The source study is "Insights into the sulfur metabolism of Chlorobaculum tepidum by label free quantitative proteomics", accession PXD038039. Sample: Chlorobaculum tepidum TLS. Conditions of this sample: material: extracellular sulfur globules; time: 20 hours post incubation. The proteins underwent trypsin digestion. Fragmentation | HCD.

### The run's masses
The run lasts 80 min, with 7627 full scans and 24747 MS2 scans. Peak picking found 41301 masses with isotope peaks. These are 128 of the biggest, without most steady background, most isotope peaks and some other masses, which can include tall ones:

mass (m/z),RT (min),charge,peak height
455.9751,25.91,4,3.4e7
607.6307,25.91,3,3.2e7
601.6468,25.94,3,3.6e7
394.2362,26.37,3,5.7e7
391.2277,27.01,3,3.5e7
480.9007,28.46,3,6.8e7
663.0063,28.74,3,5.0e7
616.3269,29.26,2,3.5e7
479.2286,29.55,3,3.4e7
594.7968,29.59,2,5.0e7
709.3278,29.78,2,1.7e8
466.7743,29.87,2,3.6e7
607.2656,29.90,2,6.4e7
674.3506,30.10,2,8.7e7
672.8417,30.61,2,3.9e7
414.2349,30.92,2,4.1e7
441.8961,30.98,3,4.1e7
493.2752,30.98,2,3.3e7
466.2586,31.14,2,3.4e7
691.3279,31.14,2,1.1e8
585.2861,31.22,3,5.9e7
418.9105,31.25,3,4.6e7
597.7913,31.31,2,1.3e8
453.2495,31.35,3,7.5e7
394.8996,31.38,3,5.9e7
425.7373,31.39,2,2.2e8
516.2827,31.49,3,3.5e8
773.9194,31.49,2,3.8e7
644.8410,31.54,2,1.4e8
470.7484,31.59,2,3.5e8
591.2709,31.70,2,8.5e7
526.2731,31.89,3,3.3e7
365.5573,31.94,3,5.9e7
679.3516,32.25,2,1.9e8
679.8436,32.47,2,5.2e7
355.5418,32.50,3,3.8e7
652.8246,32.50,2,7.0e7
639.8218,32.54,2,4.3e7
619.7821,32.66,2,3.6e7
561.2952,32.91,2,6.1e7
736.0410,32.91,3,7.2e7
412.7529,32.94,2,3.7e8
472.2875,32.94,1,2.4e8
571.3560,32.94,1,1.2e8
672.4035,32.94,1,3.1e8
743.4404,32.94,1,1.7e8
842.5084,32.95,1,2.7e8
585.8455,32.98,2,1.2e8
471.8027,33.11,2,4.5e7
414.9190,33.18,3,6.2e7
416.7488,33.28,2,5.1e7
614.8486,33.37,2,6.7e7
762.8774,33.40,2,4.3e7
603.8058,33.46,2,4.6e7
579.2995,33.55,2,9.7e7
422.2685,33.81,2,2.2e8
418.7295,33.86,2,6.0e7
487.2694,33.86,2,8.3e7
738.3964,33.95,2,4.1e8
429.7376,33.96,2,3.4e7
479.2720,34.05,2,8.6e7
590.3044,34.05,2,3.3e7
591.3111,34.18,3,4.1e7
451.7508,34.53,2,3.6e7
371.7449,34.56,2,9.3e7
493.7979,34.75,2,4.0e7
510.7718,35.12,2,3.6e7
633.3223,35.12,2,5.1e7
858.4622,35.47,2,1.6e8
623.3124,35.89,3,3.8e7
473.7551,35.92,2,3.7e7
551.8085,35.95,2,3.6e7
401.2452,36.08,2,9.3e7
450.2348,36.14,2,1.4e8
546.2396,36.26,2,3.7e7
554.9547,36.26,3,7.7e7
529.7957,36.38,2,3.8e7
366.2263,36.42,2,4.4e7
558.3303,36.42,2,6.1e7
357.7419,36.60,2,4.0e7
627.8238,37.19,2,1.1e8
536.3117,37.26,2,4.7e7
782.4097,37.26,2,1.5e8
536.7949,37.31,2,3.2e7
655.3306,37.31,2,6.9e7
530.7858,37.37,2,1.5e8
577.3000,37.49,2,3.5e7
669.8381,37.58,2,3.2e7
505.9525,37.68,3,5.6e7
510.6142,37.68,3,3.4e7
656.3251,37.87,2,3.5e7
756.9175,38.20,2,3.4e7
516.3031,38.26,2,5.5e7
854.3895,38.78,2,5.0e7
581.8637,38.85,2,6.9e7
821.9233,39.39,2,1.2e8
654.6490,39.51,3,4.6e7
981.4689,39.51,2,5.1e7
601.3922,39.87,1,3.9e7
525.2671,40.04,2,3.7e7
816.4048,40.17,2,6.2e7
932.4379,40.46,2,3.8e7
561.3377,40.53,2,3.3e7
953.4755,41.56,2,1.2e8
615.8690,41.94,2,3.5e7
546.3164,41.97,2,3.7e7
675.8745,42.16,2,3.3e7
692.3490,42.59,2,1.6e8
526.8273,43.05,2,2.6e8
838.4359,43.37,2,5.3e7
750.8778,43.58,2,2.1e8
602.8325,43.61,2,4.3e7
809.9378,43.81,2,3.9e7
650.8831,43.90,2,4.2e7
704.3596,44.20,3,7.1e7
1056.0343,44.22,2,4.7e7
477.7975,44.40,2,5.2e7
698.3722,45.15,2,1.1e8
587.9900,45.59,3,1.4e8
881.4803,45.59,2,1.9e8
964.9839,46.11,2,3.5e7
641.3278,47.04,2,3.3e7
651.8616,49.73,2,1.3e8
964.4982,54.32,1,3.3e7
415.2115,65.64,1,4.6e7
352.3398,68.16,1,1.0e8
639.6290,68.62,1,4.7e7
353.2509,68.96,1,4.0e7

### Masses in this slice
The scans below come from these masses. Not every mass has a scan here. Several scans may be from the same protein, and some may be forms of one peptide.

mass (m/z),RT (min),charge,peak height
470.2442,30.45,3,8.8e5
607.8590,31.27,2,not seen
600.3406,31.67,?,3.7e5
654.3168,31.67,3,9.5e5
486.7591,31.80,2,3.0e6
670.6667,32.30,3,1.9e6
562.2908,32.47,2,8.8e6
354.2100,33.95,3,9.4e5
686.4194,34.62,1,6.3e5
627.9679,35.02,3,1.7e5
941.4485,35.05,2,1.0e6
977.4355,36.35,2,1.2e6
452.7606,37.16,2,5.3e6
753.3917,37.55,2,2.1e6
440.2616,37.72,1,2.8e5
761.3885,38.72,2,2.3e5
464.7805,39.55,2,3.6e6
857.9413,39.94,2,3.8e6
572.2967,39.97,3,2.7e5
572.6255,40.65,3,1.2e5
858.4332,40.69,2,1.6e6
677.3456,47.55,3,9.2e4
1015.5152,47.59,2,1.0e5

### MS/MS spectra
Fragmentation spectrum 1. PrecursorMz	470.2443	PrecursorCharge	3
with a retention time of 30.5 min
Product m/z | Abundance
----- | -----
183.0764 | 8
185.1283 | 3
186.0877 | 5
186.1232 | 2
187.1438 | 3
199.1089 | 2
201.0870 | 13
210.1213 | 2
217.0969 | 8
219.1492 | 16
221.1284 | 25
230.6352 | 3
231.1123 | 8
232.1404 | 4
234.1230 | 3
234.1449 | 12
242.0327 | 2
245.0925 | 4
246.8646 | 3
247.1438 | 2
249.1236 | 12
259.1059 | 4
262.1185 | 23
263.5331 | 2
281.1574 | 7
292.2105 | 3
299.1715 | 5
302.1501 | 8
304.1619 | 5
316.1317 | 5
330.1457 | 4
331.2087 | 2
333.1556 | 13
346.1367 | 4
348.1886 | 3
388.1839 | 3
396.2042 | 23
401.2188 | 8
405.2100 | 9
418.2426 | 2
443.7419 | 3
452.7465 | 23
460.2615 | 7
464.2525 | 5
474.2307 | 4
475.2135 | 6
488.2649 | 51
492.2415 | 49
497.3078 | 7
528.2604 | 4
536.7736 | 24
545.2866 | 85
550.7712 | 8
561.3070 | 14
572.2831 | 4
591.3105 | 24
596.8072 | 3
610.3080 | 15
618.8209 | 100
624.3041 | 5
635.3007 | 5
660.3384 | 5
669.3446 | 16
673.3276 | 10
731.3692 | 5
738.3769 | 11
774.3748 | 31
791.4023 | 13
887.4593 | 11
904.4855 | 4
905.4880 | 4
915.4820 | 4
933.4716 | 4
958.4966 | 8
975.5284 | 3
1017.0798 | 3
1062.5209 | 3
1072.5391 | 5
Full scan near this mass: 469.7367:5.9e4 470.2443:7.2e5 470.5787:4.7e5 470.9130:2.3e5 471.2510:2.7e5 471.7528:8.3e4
Possible identities:
1. ATFNAITTERER - confident
Identified fragments: 185.1283 -> int AI; 186.0877 -> int NA; 221.1284 -> int TF-CO; 230.6352 -> y3++; 231.1123 -> int TF-H2O; 234.1230 -> int FN-CO; 249.1236 -> int TF; 262.1185 -> int FN; 299.1715 -> int NAI; 302.1501 -> b3-H2O+; 304.1619 -> y2+; 333.1556 -> int FNA; 396.2042 -> y6++; 443.7419 -> y7-H2O++; 452.7465 -> y7++; 460.2615 -> y3+; 488.2649 -> y8++; 536.7736 -> y9-NH3++; 545.2866 -> y9++; 572.2831 -> y4-NH3+; 610.3080 -> y10-NH3++; 618.8209 -> y10++; 660.3384 -> y11-H2O++; 669.3446 -> y11++; 673.3276 -> y5-NH3+; 774.3748 -> y6-NH3+; 791.4023 -> y6+; 887.4593 -> y7-NH3+; 904.4855 -> y7+; 905.4880 -> y7+ iso1; 958.4966 -> y8-NH3+; 975.5284 -> y8+; 1072.5391 -> y9-NH3+

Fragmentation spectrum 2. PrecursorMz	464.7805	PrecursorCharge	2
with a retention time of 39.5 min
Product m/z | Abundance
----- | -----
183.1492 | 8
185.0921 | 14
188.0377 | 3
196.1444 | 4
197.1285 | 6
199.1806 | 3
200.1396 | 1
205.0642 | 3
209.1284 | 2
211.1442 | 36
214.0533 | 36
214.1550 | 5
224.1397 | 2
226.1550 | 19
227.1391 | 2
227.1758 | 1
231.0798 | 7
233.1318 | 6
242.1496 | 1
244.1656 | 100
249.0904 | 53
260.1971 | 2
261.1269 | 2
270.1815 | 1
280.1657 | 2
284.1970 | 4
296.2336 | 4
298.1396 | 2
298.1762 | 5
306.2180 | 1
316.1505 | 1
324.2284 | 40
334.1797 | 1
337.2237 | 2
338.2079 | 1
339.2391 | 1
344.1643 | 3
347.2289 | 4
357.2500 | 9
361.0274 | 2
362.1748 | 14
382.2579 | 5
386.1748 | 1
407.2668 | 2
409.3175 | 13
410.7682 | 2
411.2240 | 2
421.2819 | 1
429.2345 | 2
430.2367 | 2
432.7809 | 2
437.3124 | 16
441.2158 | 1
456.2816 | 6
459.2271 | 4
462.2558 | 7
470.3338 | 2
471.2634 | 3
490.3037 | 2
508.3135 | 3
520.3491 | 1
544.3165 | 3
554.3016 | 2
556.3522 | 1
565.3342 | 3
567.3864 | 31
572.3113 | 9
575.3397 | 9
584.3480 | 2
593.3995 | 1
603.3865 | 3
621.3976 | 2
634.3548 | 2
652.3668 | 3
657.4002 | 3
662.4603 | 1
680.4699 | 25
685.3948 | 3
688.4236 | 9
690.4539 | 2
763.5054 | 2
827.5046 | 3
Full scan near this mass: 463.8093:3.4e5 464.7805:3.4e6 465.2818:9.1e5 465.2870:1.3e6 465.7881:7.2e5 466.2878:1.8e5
Possible identities:
1. TM(ox)LPLIPK - confident
Identified fragments: 183.1492 -> int LP-CO; 185.0921 -> b2-CH4SO+; 199.1806 -> int LI-CO; 211.1442 -> int LP; 226.1550 -> y2-H2O+; 227.1391 -> y2-NH3+; 227.1758 -> int LI; 231.0798 -> b2-H2O+; 233.1318 -> int M(ox)L-CO; 244.1656 -> y2+; 249.0904 -> b2+; 261.1269 -> int M(ox)L; 284.1970 -> y5++; 298.1762 -> b3-CH4SO+; 324.2284 -> int LPL; 334.1797 -> a3+; 339.2391 -> y3-H2O+; 344.1643 -> b3-H2O+; 357.2500 -> y3+; 362.1748 -> b3+; 421.2819 -> int PLIP; 432.7809 -> p-CH4SO++; 437.3124 -> int LPLI; 441.2158 -> b4-H2O+; 459.2271 -> b4+; 470.3338 -> y4+; 471.2634 -> int M(ox)LPL; 508.3135 -> b5-CH4SO+; 544.3165 -> a5+; 554.3016 -> b5-H2O+; 567.3864 -> y5+; 572.3113 -> b5+; 621.3976 -> b6-CH4SO+; 657.4002 -> a6+; 680.4699 -> y6+; 685.3948 -> b6+; 763.5054 -> y7-CH4SO+; 827.5046 -> y7+

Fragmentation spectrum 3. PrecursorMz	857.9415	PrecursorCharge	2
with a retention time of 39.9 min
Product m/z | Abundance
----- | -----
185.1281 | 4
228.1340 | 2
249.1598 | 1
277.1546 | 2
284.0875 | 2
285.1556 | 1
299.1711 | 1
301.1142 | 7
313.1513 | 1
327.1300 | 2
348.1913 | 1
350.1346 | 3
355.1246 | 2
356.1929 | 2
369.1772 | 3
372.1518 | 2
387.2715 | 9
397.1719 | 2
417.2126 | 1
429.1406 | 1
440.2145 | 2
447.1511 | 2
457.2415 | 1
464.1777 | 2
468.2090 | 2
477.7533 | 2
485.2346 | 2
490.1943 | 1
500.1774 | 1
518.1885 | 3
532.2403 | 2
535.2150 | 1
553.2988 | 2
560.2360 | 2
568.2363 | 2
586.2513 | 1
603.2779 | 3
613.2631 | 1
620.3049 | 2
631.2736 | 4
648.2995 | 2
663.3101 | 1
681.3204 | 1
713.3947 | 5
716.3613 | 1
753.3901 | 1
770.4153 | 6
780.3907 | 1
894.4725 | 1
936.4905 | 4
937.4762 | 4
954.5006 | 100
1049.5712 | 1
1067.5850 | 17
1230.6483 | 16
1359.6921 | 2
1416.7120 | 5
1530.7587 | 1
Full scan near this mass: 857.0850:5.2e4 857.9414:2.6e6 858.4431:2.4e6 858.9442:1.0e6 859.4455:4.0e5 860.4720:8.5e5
Possible identities:
1. ALNGEYLPSGPGGDLVR - confident
Identified fragments: 185.1281 -> b2+; 228.1340 -> int LN; 249.1598 -> int YL-CO; 277.1546 -> int YL; 285.1556 -> int LNG; 299.1711 -> b3+; 301.1142 -> int NGE; 327.1300 -> int PGGD; 350.1346 -> int GEY; 356.1929 -> b4+; 387.2715 -> y3+; 440.2145 -> int PGGDL; 457.2415 -> a5+; 464.1777 -> int NGEY; 468.2090 -> b5-NH3+; 477.7533 -> y10++; 485.2346 -> b5+; 620.3049 -> a6+; 631.2736 -> b6-NH3+; 648.2995 -> b6+; 713.3947 -> y7+; 753.3901 -> y8-NH3+; 770.4153 -> y8+; 936.4905 -> y10-H2O+; 937.4762 -> y10-NH3+; 954.5006 -> y10+; 1049.5712 -> y11-H2O+; 1067.5850 -> y11+; 1230.6483 -> y12+; 1359.6921 -> y13+; 1416.7120 -> y14+; 1530.7587 -> y15+

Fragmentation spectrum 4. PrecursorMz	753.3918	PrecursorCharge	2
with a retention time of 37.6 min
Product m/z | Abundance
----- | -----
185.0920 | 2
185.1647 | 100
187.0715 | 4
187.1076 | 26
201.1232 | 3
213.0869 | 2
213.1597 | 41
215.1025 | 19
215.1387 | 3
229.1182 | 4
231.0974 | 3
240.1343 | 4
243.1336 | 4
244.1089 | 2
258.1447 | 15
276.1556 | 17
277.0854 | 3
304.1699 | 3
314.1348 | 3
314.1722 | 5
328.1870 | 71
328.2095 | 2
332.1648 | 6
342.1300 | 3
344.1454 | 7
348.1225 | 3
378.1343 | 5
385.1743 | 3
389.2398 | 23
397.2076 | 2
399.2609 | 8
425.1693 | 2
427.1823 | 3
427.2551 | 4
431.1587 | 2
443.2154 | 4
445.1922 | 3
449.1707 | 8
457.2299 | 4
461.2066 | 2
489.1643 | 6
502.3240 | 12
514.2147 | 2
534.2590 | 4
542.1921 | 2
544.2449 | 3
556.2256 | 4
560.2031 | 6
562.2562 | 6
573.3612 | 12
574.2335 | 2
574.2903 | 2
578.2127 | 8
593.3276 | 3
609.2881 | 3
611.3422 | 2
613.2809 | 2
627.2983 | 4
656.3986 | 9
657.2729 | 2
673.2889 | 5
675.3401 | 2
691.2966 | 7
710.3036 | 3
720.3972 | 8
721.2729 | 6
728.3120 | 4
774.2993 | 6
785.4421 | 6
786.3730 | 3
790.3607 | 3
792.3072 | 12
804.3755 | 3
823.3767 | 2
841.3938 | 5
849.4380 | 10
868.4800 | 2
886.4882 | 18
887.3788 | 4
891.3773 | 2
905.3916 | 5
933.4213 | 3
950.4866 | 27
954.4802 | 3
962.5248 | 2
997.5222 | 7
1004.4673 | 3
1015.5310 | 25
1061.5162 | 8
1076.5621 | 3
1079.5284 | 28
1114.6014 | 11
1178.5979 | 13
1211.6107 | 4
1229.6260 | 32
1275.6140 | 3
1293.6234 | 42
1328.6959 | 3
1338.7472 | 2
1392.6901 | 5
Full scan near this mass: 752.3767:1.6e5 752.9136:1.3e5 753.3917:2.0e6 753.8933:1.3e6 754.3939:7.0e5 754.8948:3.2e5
Possible identities:
1. IVDVETEM(ox)AIIEK - confident
Identified fragments: 185.1647 -> a2+; 187.1076 -> int VD-CO; 201.1232 -> int VE-CO; 213.0869 -> int ET-H2O; 213.1597 -> b2+; 215.1025 -> int VD; 215.1387 -> int IE-CO; 229.1182 -> int VE; 231.0974 -> int ET; 243.1336 -> int IE; 258.1447 -> y2-H2O+; 276.1556 -> y2+; 277.0854 -> int EM(ox); 314.1722 -> int VDV; 328.1870 -> b3+; 332.1648 -> int M(ox)AI; 344.1454 -> int DVE; 348.1225 -> int EM(ox)A; 378.1343 -> int TEM(ox); 389.2398 -> y3+; 399.2609 -> a4+; 427.2551 -> b4+; 443.2154 -> int VDVE; 445.1922 -> int DVET; 449.1707 -> int TEM(ox)A; 461.2066 -> int EM(ox)AI; 502.3240 -> y4+; 573.3612 -> y5+; 656.3986 -> y6-CH4SO+; 720.3972 -> y6+; 785.4421 -> y7-CH4SO+; 849.4380 -> y7+; 886.4882 -> y8-CH4SO+; 933.4213 -> b8+; 950.4866 -> y8+; 1004.4673 -> b9+; 1015.5310 -> y9-CH4SO+; 1061.5162 -> y9-H2O+; 1079.5284 -> y9+; 1114.6014 -> y10-CH4SO+; 1178.5979 -> y10+; 1229.6260 -> y11-CH4SO+; 1275.6140 -> y11-H2O+; 1293.6234 -> y11+; 1328.6959 -> y12-CH4SO+; 1392.6901 -> y12+

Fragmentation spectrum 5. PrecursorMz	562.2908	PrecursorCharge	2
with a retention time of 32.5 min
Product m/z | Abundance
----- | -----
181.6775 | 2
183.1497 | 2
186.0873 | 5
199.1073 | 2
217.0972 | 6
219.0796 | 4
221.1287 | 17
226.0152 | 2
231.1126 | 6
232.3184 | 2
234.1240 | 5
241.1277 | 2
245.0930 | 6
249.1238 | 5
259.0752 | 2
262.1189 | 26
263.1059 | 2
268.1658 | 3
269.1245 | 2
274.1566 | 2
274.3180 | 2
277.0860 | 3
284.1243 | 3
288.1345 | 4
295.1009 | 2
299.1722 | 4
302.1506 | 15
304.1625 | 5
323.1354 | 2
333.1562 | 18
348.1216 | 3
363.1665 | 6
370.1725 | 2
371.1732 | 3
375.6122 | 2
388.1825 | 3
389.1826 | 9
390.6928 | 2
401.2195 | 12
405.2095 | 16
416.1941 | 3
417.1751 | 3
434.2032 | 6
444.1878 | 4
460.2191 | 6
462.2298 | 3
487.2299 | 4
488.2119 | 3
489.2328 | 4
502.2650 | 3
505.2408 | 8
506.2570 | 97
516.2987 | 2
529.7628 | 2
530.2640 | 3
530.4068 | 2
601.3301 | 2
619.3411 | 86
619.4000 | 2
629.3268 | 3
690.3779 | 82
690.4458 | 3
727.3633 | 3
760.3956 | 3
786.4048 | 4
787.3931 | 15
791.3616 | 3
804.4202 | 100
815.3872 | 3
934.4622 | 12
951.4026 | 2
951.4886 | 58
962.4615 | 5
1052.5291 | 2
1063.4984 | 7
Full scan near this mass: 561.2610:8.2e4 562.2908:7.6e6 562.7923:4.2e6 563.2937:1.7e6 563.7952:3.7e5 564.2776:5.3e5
Against scan 1, this peptide measures about 285.14 Da lighter. Shared peaks include scan 1's y2+. Moved by the same mass: scan 1's y6+ to 506.2570 (y4+ here), y7+ to 619.3411 (y5+ here), y8+ to 690.3779 (y6+ here).
Possible identities:
1. ATFNAITTER - confident
Identified fragments: 186.0873 -> int NA; 221.1287 -> int TF-CO; 231.1126 -> int TF-H2O; 234.1240 -> int FN-CO; 249.1238 -> int TF; 262.1189 -> int FN; 299.1722 -> int NAI; 302.1506 -> b3-H2O+; 304.1625 -> y2+; 333.1562 -> int FNA; 363.1665 -> int TFN; 388.1825 -> y3-NH3+; 405.2095 -> y3+; 416.1941 -> b4-H2O+; 417.1751 -> b4-NH3+; 434.2032 -> b4+; 487.2299 -> b5-H2O+; 488.2119 -> b5-NH3+; 489.2328 -> y4-NH3+; 505.2408 -> b5+; 506.2570 -> y4+; 601.3301 -> y5-H2O+; 619.3411 -> y5+; 690.3779 -> y6+; 786.4048 -> y7-H2O+; 787.3931 -> y7-NH3+; 804.4202 -> y7+; 934.4622 -> y8-NH3+; 951.4886 -> y8+; 1052.5291 -> y9+

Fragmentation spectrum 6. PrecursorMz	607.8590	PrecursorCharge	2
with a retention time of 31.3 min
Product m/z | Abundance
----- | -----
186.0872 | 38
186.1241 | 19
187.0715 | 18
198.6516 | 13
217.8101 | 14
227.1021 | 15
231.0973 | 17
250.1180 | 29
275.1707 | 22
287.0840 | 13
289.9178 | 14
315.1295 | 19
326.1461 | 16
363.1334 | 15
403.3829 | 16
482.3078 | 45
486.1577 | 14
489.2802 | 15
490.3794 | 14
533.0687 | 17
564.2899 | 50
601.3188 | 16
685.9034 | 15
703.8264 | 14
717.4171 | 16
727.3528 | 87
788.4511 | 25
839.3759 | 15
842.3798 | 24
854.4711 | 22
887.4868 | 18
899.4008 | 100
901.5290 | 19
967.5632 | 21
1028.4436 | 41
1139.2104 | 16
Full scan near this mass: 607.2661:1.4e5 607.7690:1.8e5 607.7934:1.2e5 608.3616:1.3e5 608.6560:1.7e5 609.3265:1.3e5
Possible identities:
1. GKQIADTIIQK - probable
Identified fragments: 186.1241 -> b2+; 275.1707 -> y2+; 717.4171 -> y6+; 788.4511 -> y7+; 901.5290 -> y8+
Probably co-isolated: NAEGDYGFNAR (2+), giving 186.0872 -> b2+; 315.1295 -> b3+; 564.2899 -> y5+; 727.3528 -> y6+; 842.3798 -> y7+; 899.4008 -> y8+; 1028.4436 -> y9+

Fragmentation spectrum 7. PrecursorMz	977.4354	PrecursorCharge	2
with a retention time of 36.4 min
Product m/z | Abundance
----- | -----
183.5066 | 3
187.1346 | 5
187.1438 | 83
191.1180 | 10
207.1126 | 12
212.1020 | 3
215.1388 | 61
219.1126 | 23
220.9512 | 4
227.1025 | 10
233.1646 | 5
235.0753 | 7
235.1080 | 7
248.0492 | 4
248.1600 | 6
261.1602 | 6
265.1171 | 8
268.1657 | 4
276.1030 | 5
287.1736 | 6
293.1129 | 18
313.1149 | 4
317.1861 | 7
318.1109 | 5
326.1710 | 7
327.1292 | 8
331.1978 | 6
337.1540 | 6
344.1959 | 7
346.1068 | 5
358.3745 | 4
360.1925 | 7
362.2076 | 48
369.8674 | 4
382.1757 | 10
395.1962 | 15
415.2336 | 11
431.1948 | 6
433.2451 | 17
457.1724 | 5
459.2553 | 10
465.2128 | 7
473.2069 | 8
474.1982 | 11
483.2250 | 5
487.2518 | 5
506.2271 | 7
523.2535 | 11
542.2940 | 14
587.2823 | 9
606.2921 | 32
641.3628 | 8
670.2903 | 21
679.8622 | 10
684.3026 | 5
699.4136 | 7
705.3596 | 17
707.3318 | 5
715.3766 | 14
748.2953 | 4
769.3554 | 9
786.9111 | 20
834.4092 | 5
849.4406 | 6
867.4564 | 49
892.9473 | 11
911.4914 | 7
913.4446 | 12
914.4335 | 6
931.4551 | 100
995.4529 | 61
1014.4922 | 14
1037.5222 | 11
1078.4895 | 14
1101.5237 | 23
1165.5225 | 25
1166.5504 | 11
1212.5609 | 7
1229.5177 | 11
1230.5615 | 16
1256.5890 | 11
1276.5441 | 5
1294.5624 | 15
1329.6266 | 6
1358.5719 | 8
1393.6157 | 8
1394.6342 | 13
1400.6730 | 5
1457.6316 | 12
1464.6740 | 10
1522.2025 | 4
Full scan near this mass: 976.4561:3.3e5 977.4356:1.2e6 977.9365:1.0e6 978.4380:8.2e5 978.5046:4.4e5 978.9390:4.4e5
Possible identities:
1. TIFAYESM(ox)PEVMQM(diox)TK - possible
2. TIFAYESM(ox)PEVM(diox)QMTK - unlikely
Identified fragments for the leading candidate: 187.1438 -> a2+; 215.1388 -> b2+; 248.1600 -> y2+; 326.1710 -> int PEV; 344.1959 -> b3-H2O+; 362.2076 -> b3+; 382.1757 -> int FAY; 415.2336 -> b4-H2O+; 433.2451 -> b4+; 473.2069 -> int M(ox)PEV; 670.2903 -> y5+; 748.2953 -> int PEVMQM(diox); 769.3554 -> y6+; 995.4529 -> y8+; 1078.4895 -> y9-CH4SO+; 1165.5225 -> y10-CH4SO+; 1229.5177 -> y10+; 1294.5624 -> y11-CH4SO+; 1358.5719 -> y11+; 1457.6316 -> y12-CH4SO+

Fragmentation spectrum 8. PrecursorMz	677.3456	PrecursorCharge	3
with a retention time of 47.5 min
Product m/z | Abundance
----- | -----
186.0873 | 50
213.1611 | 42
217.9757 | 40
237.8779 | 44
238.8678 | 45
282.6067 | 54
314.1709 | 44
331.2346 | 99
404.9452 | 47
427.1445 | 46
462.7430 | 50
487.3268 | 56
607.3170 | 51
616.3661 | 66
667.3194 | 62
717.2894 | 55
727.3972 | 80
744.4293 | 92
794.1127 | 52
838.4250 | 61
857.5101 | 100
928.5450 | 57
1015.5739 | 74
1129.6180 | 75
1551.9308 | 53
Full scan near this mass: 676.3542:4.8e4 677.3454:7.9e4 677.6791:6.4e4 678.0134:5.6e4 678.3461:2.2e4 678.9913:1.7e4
Possible identities:
1. ANEEMAAAINSALQEGVALK - confident
Identified fragments: 186.0873 -> b2+; 331.2346 -> y3+; 427.1445 -> b4-NH3+; 487.3268 -> y5+; 616.3661 -> y6+; 717.2894 -> b7+; 727.3972 -> y7-NH3+; 744.4293 -> y7+; 857.5101 -> y8+; 928.5450 -> y9+; 1015.5739 -> y10+; 1129.6180 -> y11+

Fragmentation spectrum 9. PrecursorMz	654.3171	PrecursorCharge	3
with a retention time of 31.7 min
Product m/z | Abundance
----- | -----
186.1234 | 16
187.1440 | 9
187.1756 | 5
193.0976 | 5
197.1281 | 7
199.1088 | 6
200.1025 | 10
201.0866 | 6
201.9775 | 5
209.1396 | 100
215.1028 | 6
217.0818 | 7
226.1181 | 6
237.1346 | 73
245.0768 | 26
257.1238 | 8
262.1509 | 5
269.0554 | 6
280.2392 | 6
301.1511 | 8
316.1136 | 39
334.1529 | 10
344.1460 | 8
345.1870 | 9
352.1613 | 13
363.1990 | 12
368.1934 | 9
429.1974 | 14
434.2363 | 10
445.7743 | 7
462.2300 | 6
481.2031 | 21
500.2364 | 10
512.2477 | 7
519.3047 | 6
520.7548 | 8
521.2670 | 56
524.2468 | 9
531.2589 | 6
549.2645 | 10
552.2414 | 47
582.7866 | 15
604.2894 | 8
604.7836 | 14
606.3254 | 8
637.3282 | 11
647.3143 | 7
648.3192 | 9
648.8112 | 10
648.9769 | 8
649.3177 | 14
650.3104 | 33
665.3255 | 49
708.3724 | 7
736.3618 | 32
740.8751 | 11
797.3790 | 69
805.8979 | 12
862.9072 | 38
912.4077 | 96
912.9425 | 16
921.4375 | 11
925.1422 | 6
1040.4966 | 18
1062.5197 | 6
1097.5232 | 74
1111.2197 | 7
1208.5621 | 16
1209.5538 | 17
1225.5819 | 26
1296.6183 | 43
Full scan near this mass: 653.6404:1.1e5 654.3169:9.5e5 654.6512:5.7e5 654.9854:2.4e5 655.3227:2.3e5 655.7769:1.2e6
Possible identities:
1. HVDEALAQGKDFESATSR - confident
Identified fragments: 186.1234 -> int GK; 200.1025 -> int AQ; 201.0866 -> int EA; 209.1396 -> a2+; 215.1028 -> int VD; 217.0818 -> int ES; 237.1346 -> b2+; 245.0768 -> int DE; 257.1238 -> int AQG; 262.1509 -> y2+; 301.1511 -> int GKD; 316.1136 -> int DEA; 334.1529 -> b3-H2O+; 344.1460 -> int VDE; 345.1870 -> y3-H2O+; 352.1613 -> b3+; 363.1990 -> y3+; 429.1974 -> int DEAL; 434.2363 -> y4+; 481.2031 -> b4+; 520.7548 -> y9++; 521.2670 -> y5+; 524.2468 -> a5+; 549.2645 -> y10++; 552.2414 -> b5+; 582.7866 -> b11++; 604.2894 -> y11-H2O++; 604.7836 -> y11-NH3++; 637.3282 -> a6+; 647.3143 -> b6-H2O+; 648.3192 -> p-H2O+++; 648.8112 -> y12++; 649.3177 -> y12++ iso1; 650.3104 -> y6+; 665.3255 -> b6+; 708.3724 -> a7+; 736.3618 -> b7+; 740.8751 -> y14++; 797.3790 -> y7+; 862.9072 -> y16++; 912.4077 -> y8+; 921.4375 -> b9+; 1040.4966 -> y9+; 1097.5232 -> y10+; 1208.5621 -> y11-NH3+; 1225.5819 -> y11+; 1296.6183 -> y12+

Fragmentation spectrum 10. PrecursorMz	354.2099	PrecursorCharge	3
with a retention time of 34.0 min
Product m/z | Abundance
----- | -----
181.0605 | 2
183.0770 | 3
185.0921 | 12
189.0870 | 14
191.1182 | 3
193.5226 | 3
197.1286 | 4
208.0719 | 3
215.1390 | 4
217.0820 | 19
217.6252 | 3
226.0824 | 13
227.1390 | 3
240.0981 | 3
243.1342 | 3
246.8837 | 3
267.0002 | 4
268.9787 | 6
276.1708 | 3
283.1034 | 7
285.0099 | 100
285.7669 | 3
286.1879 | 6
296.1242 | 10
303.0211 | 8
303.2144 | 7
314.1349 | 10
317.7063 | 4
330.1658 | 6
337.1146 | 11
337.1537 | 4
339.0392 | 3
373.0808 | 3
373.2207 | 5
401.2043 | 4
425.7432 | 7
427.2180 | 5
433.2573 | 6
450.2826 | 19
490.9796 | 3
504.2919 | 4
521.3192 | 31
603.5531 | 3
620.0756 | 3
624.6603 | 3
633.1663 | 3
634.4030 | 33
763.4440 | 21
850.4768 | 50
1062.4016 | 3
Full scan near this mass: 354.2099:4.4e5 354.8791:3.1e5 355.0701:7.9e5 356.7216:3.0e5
Possible identities:
1. IPSELAFKR - confident
Identified fragments: 185.0921 -> int PS; 189.0870 -> int SE-CO; 215.1390 -> int EL-CO; 217.0820 -> int SE; 243.1342 -> int EL; 276.1708 -> int FK; 286.1879 -> y2-NH3+; 296.1242 -> int PSE-H2O; 303.2144 -> y2+; 314.1349 -> int PSE; 317.7063 -> y5++; 330.1658 -> int SEL; 373.2207 -> y6-H2O++; 401.2043 -> int SELA; 425.7432 -> y7++; 427.2180 -> b4+; 433.2573 -> y3-NH3+; 450.2826 -> y3+; 504.2919 -> y4-NH3+; 521.3192 -> y4+; 634.4030 -> y5+; 763.4440 -> y6+; 850.4768 -> y7+

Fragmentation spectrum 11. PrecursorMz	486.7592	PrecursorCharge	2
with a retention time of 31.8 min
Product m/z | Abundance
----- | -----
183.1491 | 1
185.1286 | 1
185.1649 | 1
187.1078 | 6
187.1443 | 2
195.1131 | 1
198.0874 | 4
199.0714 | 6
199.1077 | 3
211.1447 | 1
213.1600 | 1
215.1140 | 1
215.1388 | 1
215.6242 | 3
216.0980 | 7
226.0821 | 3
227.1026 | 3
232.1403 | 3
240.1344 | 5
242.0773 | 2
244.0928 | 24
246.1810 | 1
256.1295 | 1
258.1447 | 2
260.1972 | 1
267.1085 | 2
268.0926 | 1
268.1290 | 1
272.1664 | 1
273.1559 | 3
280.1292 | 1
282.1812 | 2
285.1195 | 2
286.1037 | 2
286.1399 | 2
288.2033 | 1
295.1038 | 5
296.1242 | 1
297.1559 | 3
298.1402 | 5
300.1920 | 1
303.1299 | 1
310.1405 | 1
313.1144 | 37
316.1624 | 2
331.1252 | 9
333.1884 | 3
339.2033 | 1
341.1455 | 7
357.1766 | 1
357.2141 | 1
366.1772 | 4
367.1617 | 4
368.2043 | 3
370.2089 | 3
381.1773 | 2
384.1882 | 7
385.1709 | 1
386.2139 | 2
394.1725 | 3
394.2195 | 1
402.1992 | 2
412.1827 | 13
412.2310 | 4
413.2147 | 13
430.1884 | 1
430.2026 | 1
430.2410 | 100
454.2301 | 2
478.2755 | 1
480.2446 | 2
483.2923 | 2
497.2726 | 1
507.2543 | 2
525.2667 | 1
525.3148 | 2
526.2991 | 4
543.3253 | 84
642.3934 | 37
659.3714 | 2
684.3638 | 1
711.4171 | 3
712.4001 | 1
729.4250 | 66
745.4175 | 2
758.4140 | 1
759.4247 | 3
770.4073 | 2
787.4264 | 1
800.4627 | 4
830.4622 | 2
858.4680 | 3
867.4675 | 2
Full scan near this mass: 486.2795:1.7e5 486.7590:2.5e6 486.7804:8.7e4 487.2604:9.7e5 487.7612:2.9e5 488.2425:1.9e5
Possible identities:
1. DGASVLPTGR - confident
Identified fragments: 183.1491 -> int LP-CO; 185.1649 -> int VL-CO; 187.1078 -> int SV; 199.1077 -> int PT; 211.1447 -> int LP; 213.1600 -> int VL; 215.1140 -> y2-NH3+; 216.0980 -> a3+; 226.0821 -> b3-H2O+; 232.1403 -> y2+; 240.1344 -> int ASV-H2O; 244.0928 -> b3+; 256.1295 -> int PTG; 258.1447 -> int ASV; 272.1664 -> y5++; 282.1812 -> int SVL-H2O; 300.1920 -> int SVL; 303.1299 -> a4+; 313.1144 -> b4-H2O+; 316.1624 -> y3-NH3+; 331.1252 -> b4+; 333.1884 -> y3+; 402.1992 -> a5+; 412.1827 -> b5-H2O+; 412.2310 -> y4-H2O+; 413.2147 -> y4-NH3+; 430.1884 -> b5+; 430.2410 -> y4+; 525.2667 -> b6-H2O+; 525.3148 -> y5-H2O+; 526.2991 -> y5-NH3+; 543.3253 -> y5+; 642.3934 -> y6+; 711.4171 -> y7-H2O+; 712.4001 -> y7-NH3+; 729.4250 -> y7+; 800.4627 -> y8+

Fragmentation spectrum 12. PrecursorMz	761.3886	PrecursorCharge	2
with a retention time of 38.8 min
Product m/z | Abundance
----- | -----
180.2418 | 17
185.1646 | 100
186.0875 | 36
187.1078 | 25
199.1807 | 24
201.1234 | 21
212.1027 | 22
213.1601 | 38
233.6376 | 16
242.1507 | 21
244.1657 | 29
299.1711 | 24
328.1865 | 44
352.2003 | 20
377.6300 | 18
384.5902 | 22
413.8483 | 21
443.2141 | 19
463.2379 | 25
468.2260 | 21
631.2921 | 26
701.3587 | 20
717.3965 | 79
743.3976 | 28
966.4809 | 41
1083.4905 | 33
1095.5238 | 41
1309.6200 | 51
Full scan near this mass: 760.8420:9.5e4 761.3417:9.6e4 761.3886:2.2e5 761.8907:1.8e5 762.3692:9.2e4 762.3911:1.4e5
Possible identities:
1. IVDVETEM(diox)AIIEK - unlikely
Identified fragments: 185.1646 -> a2+; 213.1601 -> b2+; 328.1865 -> b3+; 443.2141 -> int VDVE; 966.4809 -> y8+; 1095.5238 -> y9+; 1309.6200 -> y11+

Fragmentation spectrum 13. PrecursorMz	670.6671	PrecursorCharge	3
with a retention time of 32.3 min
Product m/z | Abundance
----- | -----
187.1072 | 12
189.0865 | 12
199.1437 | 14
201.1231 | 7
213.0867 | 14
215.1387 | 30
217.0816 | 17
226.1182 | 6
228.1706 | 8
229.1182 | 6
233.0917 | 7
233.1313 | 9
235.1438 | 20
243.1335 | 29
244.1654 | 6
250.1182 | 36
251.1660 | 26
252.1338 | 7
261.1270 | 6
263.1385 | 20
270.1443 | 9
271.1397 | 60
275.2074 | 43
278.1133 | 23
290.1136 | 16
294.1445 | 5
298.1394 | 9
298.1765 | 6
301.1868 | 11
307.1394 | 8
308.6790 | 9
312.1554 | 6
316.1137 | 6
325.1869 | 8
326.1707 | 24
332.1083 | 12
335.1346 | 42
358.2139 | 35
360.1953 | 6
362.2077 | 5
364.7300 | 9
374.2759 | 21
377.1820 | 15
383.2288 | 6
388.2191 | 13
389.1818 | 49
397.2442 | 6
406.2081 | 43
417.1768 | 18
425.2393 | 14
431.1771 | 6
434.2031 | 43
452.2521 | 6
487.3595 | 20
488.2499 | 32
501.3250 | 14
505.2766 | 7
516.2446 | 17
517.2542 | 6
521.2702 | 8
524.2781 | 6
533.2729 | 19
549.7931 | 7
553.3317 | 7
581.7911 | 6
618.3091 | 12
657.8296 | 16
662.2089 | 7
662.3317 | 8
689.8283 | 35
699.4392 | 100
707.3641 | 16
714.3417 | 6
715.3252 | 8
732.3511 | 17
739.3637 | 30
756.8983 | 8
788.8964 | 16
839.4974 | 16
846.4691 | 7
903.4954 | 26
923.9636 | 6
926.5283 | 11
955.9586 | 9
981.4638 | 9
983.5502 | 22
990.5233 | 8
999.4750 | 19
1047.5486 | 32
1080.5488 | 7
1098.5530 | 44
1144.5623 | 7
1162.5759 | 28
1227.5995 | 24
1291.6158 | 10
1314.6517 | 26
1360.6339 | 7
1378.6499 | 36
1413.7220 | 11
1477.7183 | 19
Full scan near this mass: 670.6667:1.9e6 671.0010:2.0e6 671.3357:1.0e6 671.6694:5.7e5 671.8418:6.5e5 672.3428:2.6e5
Possible identities:
1. VGNYVVSEDGSGM(ox)PDIVKK - confident
Identified fragments: 271.1397 -> b3+; 275.2074 -> y2+; 326.1707 -> int PDI; 332.1083 -> int SED; 335.1346 -> int GNY; 362.2077 -> int YVV; 374.2759 -> y3+; 377.1820 -> int NYV; 406.2081 -> a4+; 417.1768 -> b4-NH3+; 425.2393 -> int PDIV; 431.1771 -> int VSED; 434.2031 -> b4+; 452.2521 -> y8++; 487.3595 -> y4+; 505.2766 -> a5+; 516.2446 -> b5-NH3+; 524.2781 -> y10++; 533.2729 -> b5+; 549.7931 -> y11-CH4SO++; 553.3317 -> int PDIVK; 581.7911 -> y11++; 657.8296 -> y13-CH4SO++; 689.8283 -> y13++; 699.4392 -> y6+; 707.3641 -> y14-CH4SO++; 739.3637 -> y14++; 756.8983 -> y15-CH4SO++; 788.8964 -> y15++; 839.4974 -> y8-CH4SO+; 846.4691 -> y7+; 903.4954 -> y8+; 923.9636 -> y18-CH4SO++; 926.5283 -> y9-CH4SO+; 955.9586 -> y18++; 983.5502 -> y10-CH4SO+; 990.5233 -> y9+; 1047.5486 -> y10+; 1144.5623 -> y11-H2O+; 1162.5759 -> y11+; 1291.6158 -> y12+; 1314.6517 -> y13-CH4SO+; 1360.6339 -> y13-H2O+; 1378.6499 -> y13+; 1413.7220 -> y14-CH4SO+; 1477.7183 -> y14+

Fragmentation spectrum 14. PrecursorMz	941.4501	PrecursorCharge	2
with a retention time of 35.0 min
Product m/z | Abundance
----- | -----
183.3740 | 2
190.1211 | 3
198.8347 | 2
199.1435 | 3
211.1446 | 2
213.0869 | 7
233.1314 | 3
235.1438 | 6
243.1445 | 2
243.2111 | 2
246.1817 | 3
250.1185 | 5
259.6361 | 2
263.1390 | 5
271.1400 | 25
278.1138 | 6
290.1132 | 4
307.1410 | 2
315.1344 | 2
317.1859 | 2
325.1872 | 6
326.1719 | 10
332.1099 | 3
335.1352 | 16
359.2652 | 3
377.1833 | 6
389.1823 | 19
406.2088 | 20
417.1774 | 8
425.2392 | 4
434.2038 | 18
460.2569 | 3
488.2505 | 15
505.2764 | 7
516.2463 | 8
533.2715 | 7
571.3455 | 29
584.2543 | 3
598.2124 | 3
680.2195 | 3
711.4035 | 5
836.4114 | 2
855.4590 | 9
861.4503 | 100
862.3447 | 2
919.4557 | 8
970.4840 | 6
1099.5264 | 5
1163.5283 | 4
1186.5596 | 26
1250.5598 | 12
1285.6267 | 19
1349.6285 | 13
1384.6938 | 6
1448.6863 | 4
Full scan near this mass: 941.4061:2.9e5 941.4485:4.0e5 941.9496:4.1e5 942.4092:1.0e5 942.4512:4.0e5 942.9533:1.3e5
Relative to scan 13, the neutral mass is about 128.09 Da lighter. The peaks in common include that scan's b3+, b4+ and b5+. Shifted by that mass: scan 13's y3+ to 246.1817 (y2+ here), y4+ to 359.2652 (y3+ here), y6+ to 571.3455 (y5+ here), y10+ to 919.4557 (y9+ here), y12+ to 1163.5283 (y11+ here).
Possible identities:
1. VGNYVVSEDGSGM(ox)PDIVK - confident
Identified fragments: 243.1445 -> a3+; 246.1817 -> y2+; 271.1400 -> b3+; 326.1719 -> int PDI; 332.1099 -> int SED; 335.1352 -> int GNY; 359.2652 -> y3+; 377.1833 -> int NYV; 406.2088 -> a4+; 417.1774 -> b4-NH3+; 425.2392 -> int PDIV; 434.2038 -> b4+; 505.2764 -> a5+; 516.2463 -> b5-NH3+; 533.2715 -> b5+; 571.3455 -> y5+; 711.4035 -> y7-CH4SO+; 855.4590 -> y9-CH4SO+; 919.4557 -> y9+; 970.4840 -> y10-CH4SO+; 1099.5264 -> y11-CH4SO+; 1163.5283 -> y11+; 1186.5596 -> y12-CH4SO+; 1250.5598 -> y12+; 1285.6267 -> y13-CH4SO+; 1349.6285 -> y13+; 1384.6938 -> y14-CH4SO+; 1448.6863 -> y14+

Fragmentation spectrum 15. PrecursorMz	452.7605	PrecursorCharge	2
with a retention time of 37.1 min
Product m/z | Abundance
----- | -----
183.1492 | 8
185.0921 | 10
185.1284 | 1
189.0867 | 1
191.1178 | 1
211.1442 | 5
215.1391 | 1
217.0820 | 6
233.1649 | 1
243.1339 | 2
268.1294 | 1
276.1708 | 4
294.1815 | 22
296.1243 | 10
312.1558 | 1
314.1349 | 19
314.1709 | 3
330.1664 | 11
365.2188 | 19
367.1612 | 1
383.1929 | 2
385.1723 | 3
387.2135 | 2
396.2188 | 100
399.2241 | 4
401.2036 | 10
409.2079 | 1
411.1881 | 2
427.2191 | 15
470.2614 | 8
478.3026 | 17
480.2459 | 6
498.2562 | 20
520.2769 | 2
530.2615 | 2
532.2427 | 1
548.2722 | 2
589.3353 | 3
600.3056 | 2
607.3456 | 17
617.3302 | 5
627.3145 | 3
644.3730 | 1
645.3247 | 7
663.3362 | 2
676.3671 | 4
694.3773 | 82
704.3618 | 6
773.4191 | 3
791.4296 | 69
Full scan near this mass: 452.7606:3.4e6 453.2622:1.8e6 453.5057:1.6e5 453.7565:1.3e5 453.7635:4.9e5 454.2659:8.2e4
Compared with scan 10, the neutral mass is about 156.10 Da lighter. Shared peaks include scan 10's b4+. Moved by the same mass: scan 10's y3+ to 294.1815 (y2+ here), y4+ to 365.2188 (y3+ here), y5+ to 478.3026 (y4+ here), y6+ to 607.3456 (y5+ here), y7+ to 694.3773 (y6+ here).
Possible identities:
1. IPSELAFK - confident
Identified fragments: 183.1492 -> a2+; 185.0921 -> int PS; 185.1284 -> int LA; 189.0867 -> int SE-CO; 211.1442 -> b2+; 215.1391 -> int EL-CO; 217.0820 -> int SE; 243.1339 -> int EL; 276.1708 -> y2-H2O+; 294.1815 -> y2+; 296.1243 -> int PSE-H2O; 312.1558 -> int SEL-H2O; 314.1349 -> int PSE; 314.1709 -> int ELA; 330.1664 -> int SEL; 365.2188 -> y3+; 387.2135 -> y7-H2O++; 396.2188 -> y7++; 399.2241 -> a4+; 401.2036 -> int SELA; 409.2079 -> b4-H2O+; 427.2191 -> b4+; 478.3026 -> y4+; 498.2562 -> int PSELA; 589.3353 -> y5-H2O+; 607.3456 -> y5+; 645.3247 -> int PSELAF; 676.3671 -> y6-H2O+; 694.3773 -> y6+; 773.4191 -> y7-H2O+; 791.4296 -> y7+

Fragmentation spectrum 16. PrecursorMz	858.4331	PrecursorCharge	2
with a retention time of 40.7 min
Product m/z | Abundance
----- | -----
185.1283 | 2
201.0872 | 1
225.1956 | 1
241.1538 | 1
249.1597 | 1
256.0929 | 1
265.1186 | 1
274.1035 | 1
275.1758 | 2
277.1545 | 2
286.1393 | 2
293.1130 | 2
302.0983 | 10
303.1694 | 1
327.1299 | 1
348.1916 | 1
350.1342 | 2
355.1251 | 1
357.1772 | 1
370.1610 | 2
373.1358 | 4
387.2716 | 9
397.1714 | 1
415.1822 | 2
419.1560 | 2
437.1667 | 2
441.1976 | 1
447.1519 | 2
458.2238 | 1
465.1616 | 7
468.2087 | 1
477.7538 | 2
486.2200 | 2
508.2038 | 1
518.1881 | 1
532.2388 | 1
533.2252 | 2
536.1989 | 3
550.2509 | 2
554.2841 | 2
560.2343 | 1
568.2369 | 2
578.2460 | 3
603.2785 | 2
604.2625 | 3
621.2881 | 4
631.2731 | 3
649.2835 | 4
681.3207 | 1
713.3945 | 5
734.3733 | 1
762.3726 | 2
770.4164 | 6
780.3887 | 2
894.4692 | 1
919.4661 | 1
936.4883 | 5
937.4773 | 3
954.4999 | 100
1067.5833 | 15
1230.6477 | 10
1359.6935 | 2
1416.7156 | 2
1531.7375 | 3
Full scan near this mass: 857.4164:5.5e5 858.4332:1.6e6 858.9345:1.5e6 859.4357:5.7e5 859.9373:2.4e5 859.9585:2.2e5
Against scan 3, the neutral mass is about 0.98 Da heavier. The peaks in common include scan 3's y7+, y8+, y10+, y10++, y11+, y12+, y13+ and y14+. Shifted by that mass: that scan's b4+ to 357.1772, b5+ to 486.2200, b6+ to 649.2835, y15+ to 1531.7375.
Possible identities:
1. ALN(deam)GEYLPSGPGGDLVR - confident
Identified fragments: 185.1283 -> b2+; 249.1597 -> int YL-CO; 265.1186 -> int EY-CO; 277.1545 -> int YL; 286.1393 -> int LN(deam)G; 293.1130 -> int EY; 302.0983 -> int N(deam)GE; 327.1299 -> int PGGD; 350.1342 -> int GEY; 357.1772 -> b4+; 387.2716 -> y3+; 415.1822 -> int LN(deam)GE; 458.2238 -> a5+; 465.1616 -> int N(deam)GEY; 468.2087 -> b5-H2O+; 477.7538 -> y10++; 486.2200 -> b5+; 621.2881 -> a6+; 631.2731 -> b6-H2O+; 649.2835 -> b6+; 713.3945 -> y7+; 734.3733 -> a7+; 762.3726 -> b7+; 770.4164 -> y8+; 936.4883 -> y10-H2O+; 937.4773 -> y10-NH3+; 954.4999 -> y10+; 1067.5833 -> y11+; 1230.6477 -> y12+; 1359.6935 -> y13+; 1416.7156 -> y14+; 1531.7375 -> y15+

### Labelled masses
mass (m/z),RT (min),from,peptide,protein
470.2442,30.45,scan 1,ATFNAITTERER,magnesium chelatase (H2VFJ5)
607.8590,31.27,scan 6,GKQIADTIIQK,magnesium chelatase (H2VFJ5)
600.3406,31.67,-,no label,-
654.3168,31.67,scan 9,HVDEALAQGKDFESATSR,magnesium chelatase (H2VFJ5)
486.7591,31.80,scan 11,DGASVLPTGR,magnesium chelatase (H2VFJ5)
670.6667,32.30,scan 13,VGNYVVSEDGSGM(ox)PDIVKK,magnesium chelatase (H2VFJ5)
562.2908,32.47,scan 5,ATFNAITTER,magnesium chelatase (H2VFJ5)
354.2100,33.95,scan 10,IPSELAFKR,magnesium chelatase (H2VFJ5)
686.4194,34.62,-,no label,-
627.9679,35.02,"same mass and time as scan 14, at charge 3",VGNYVVSEDGSGM(ox)PDIVK,magnesium chelatase (H2VFJ5)
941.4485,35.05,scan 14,VGNYVVSEDGSGM(ox)PDIVK,magnesium chelatase (H2VFJ5)
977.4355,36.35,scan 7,TIFAYESM(ox)PEVMQM(diox)TK (site uncertain),magnesium chelatase (H2VFJ5)
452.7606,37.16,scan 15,IPSELAFK,magnesium chelatase (H2VFJ5)
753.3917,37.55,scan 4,IVDVETEM(ox)AIIEK,magnesium chelatase (H2VFJ5)
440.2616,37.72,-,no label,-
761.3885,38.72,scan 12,IVDVETEM(diox)AIIEK (only a guess),"magnesium chelatase (H2VFJ5), if the peptide is right"
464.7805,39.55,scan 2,TM(ox)LPLIPK,magnesium chelatase (H2VFJ5)
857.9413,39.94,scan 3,ALNGEYLPSGPGGDLVR,magnesium chelatase (H2VFJ5)
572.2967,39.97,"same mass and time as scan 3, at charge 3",ALNGEYLPSGPGGDLVR,magnesium chelatase (H2VFJ5)
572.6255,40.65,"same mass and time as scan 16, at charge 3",ALN(deam)GEYLPSGPGGDLVR,magnesium chelatase (H2VFJ5)
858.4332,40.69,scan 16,ALN(deam)GEYLPSGPGGDLVR,magnesium chelatase (H2VFJ5)
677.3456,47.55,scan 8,ANEEMAAAINSALQEGVALK,magnesium chelatase (H2VFJ5)
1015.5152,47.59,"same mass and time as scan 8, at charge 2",ANEEMAAAINSALQEGVALK,magnesium chelatase (H2VFJ5)

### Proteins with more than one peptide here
- Scans 1, 2, 3, 4, 5, 6, 7, 8, 9, 10, 11, 13, 14, 15 and 16: 14 peptides of magnesium chelatase (CT1955, H2VFJ5). These scans cover residues 112-146, 172-179, 510-521, 690-702, 841-860, 876-902, 912-931 and 1039-1056 of its 1295 residues. Scan 12 may belong here too.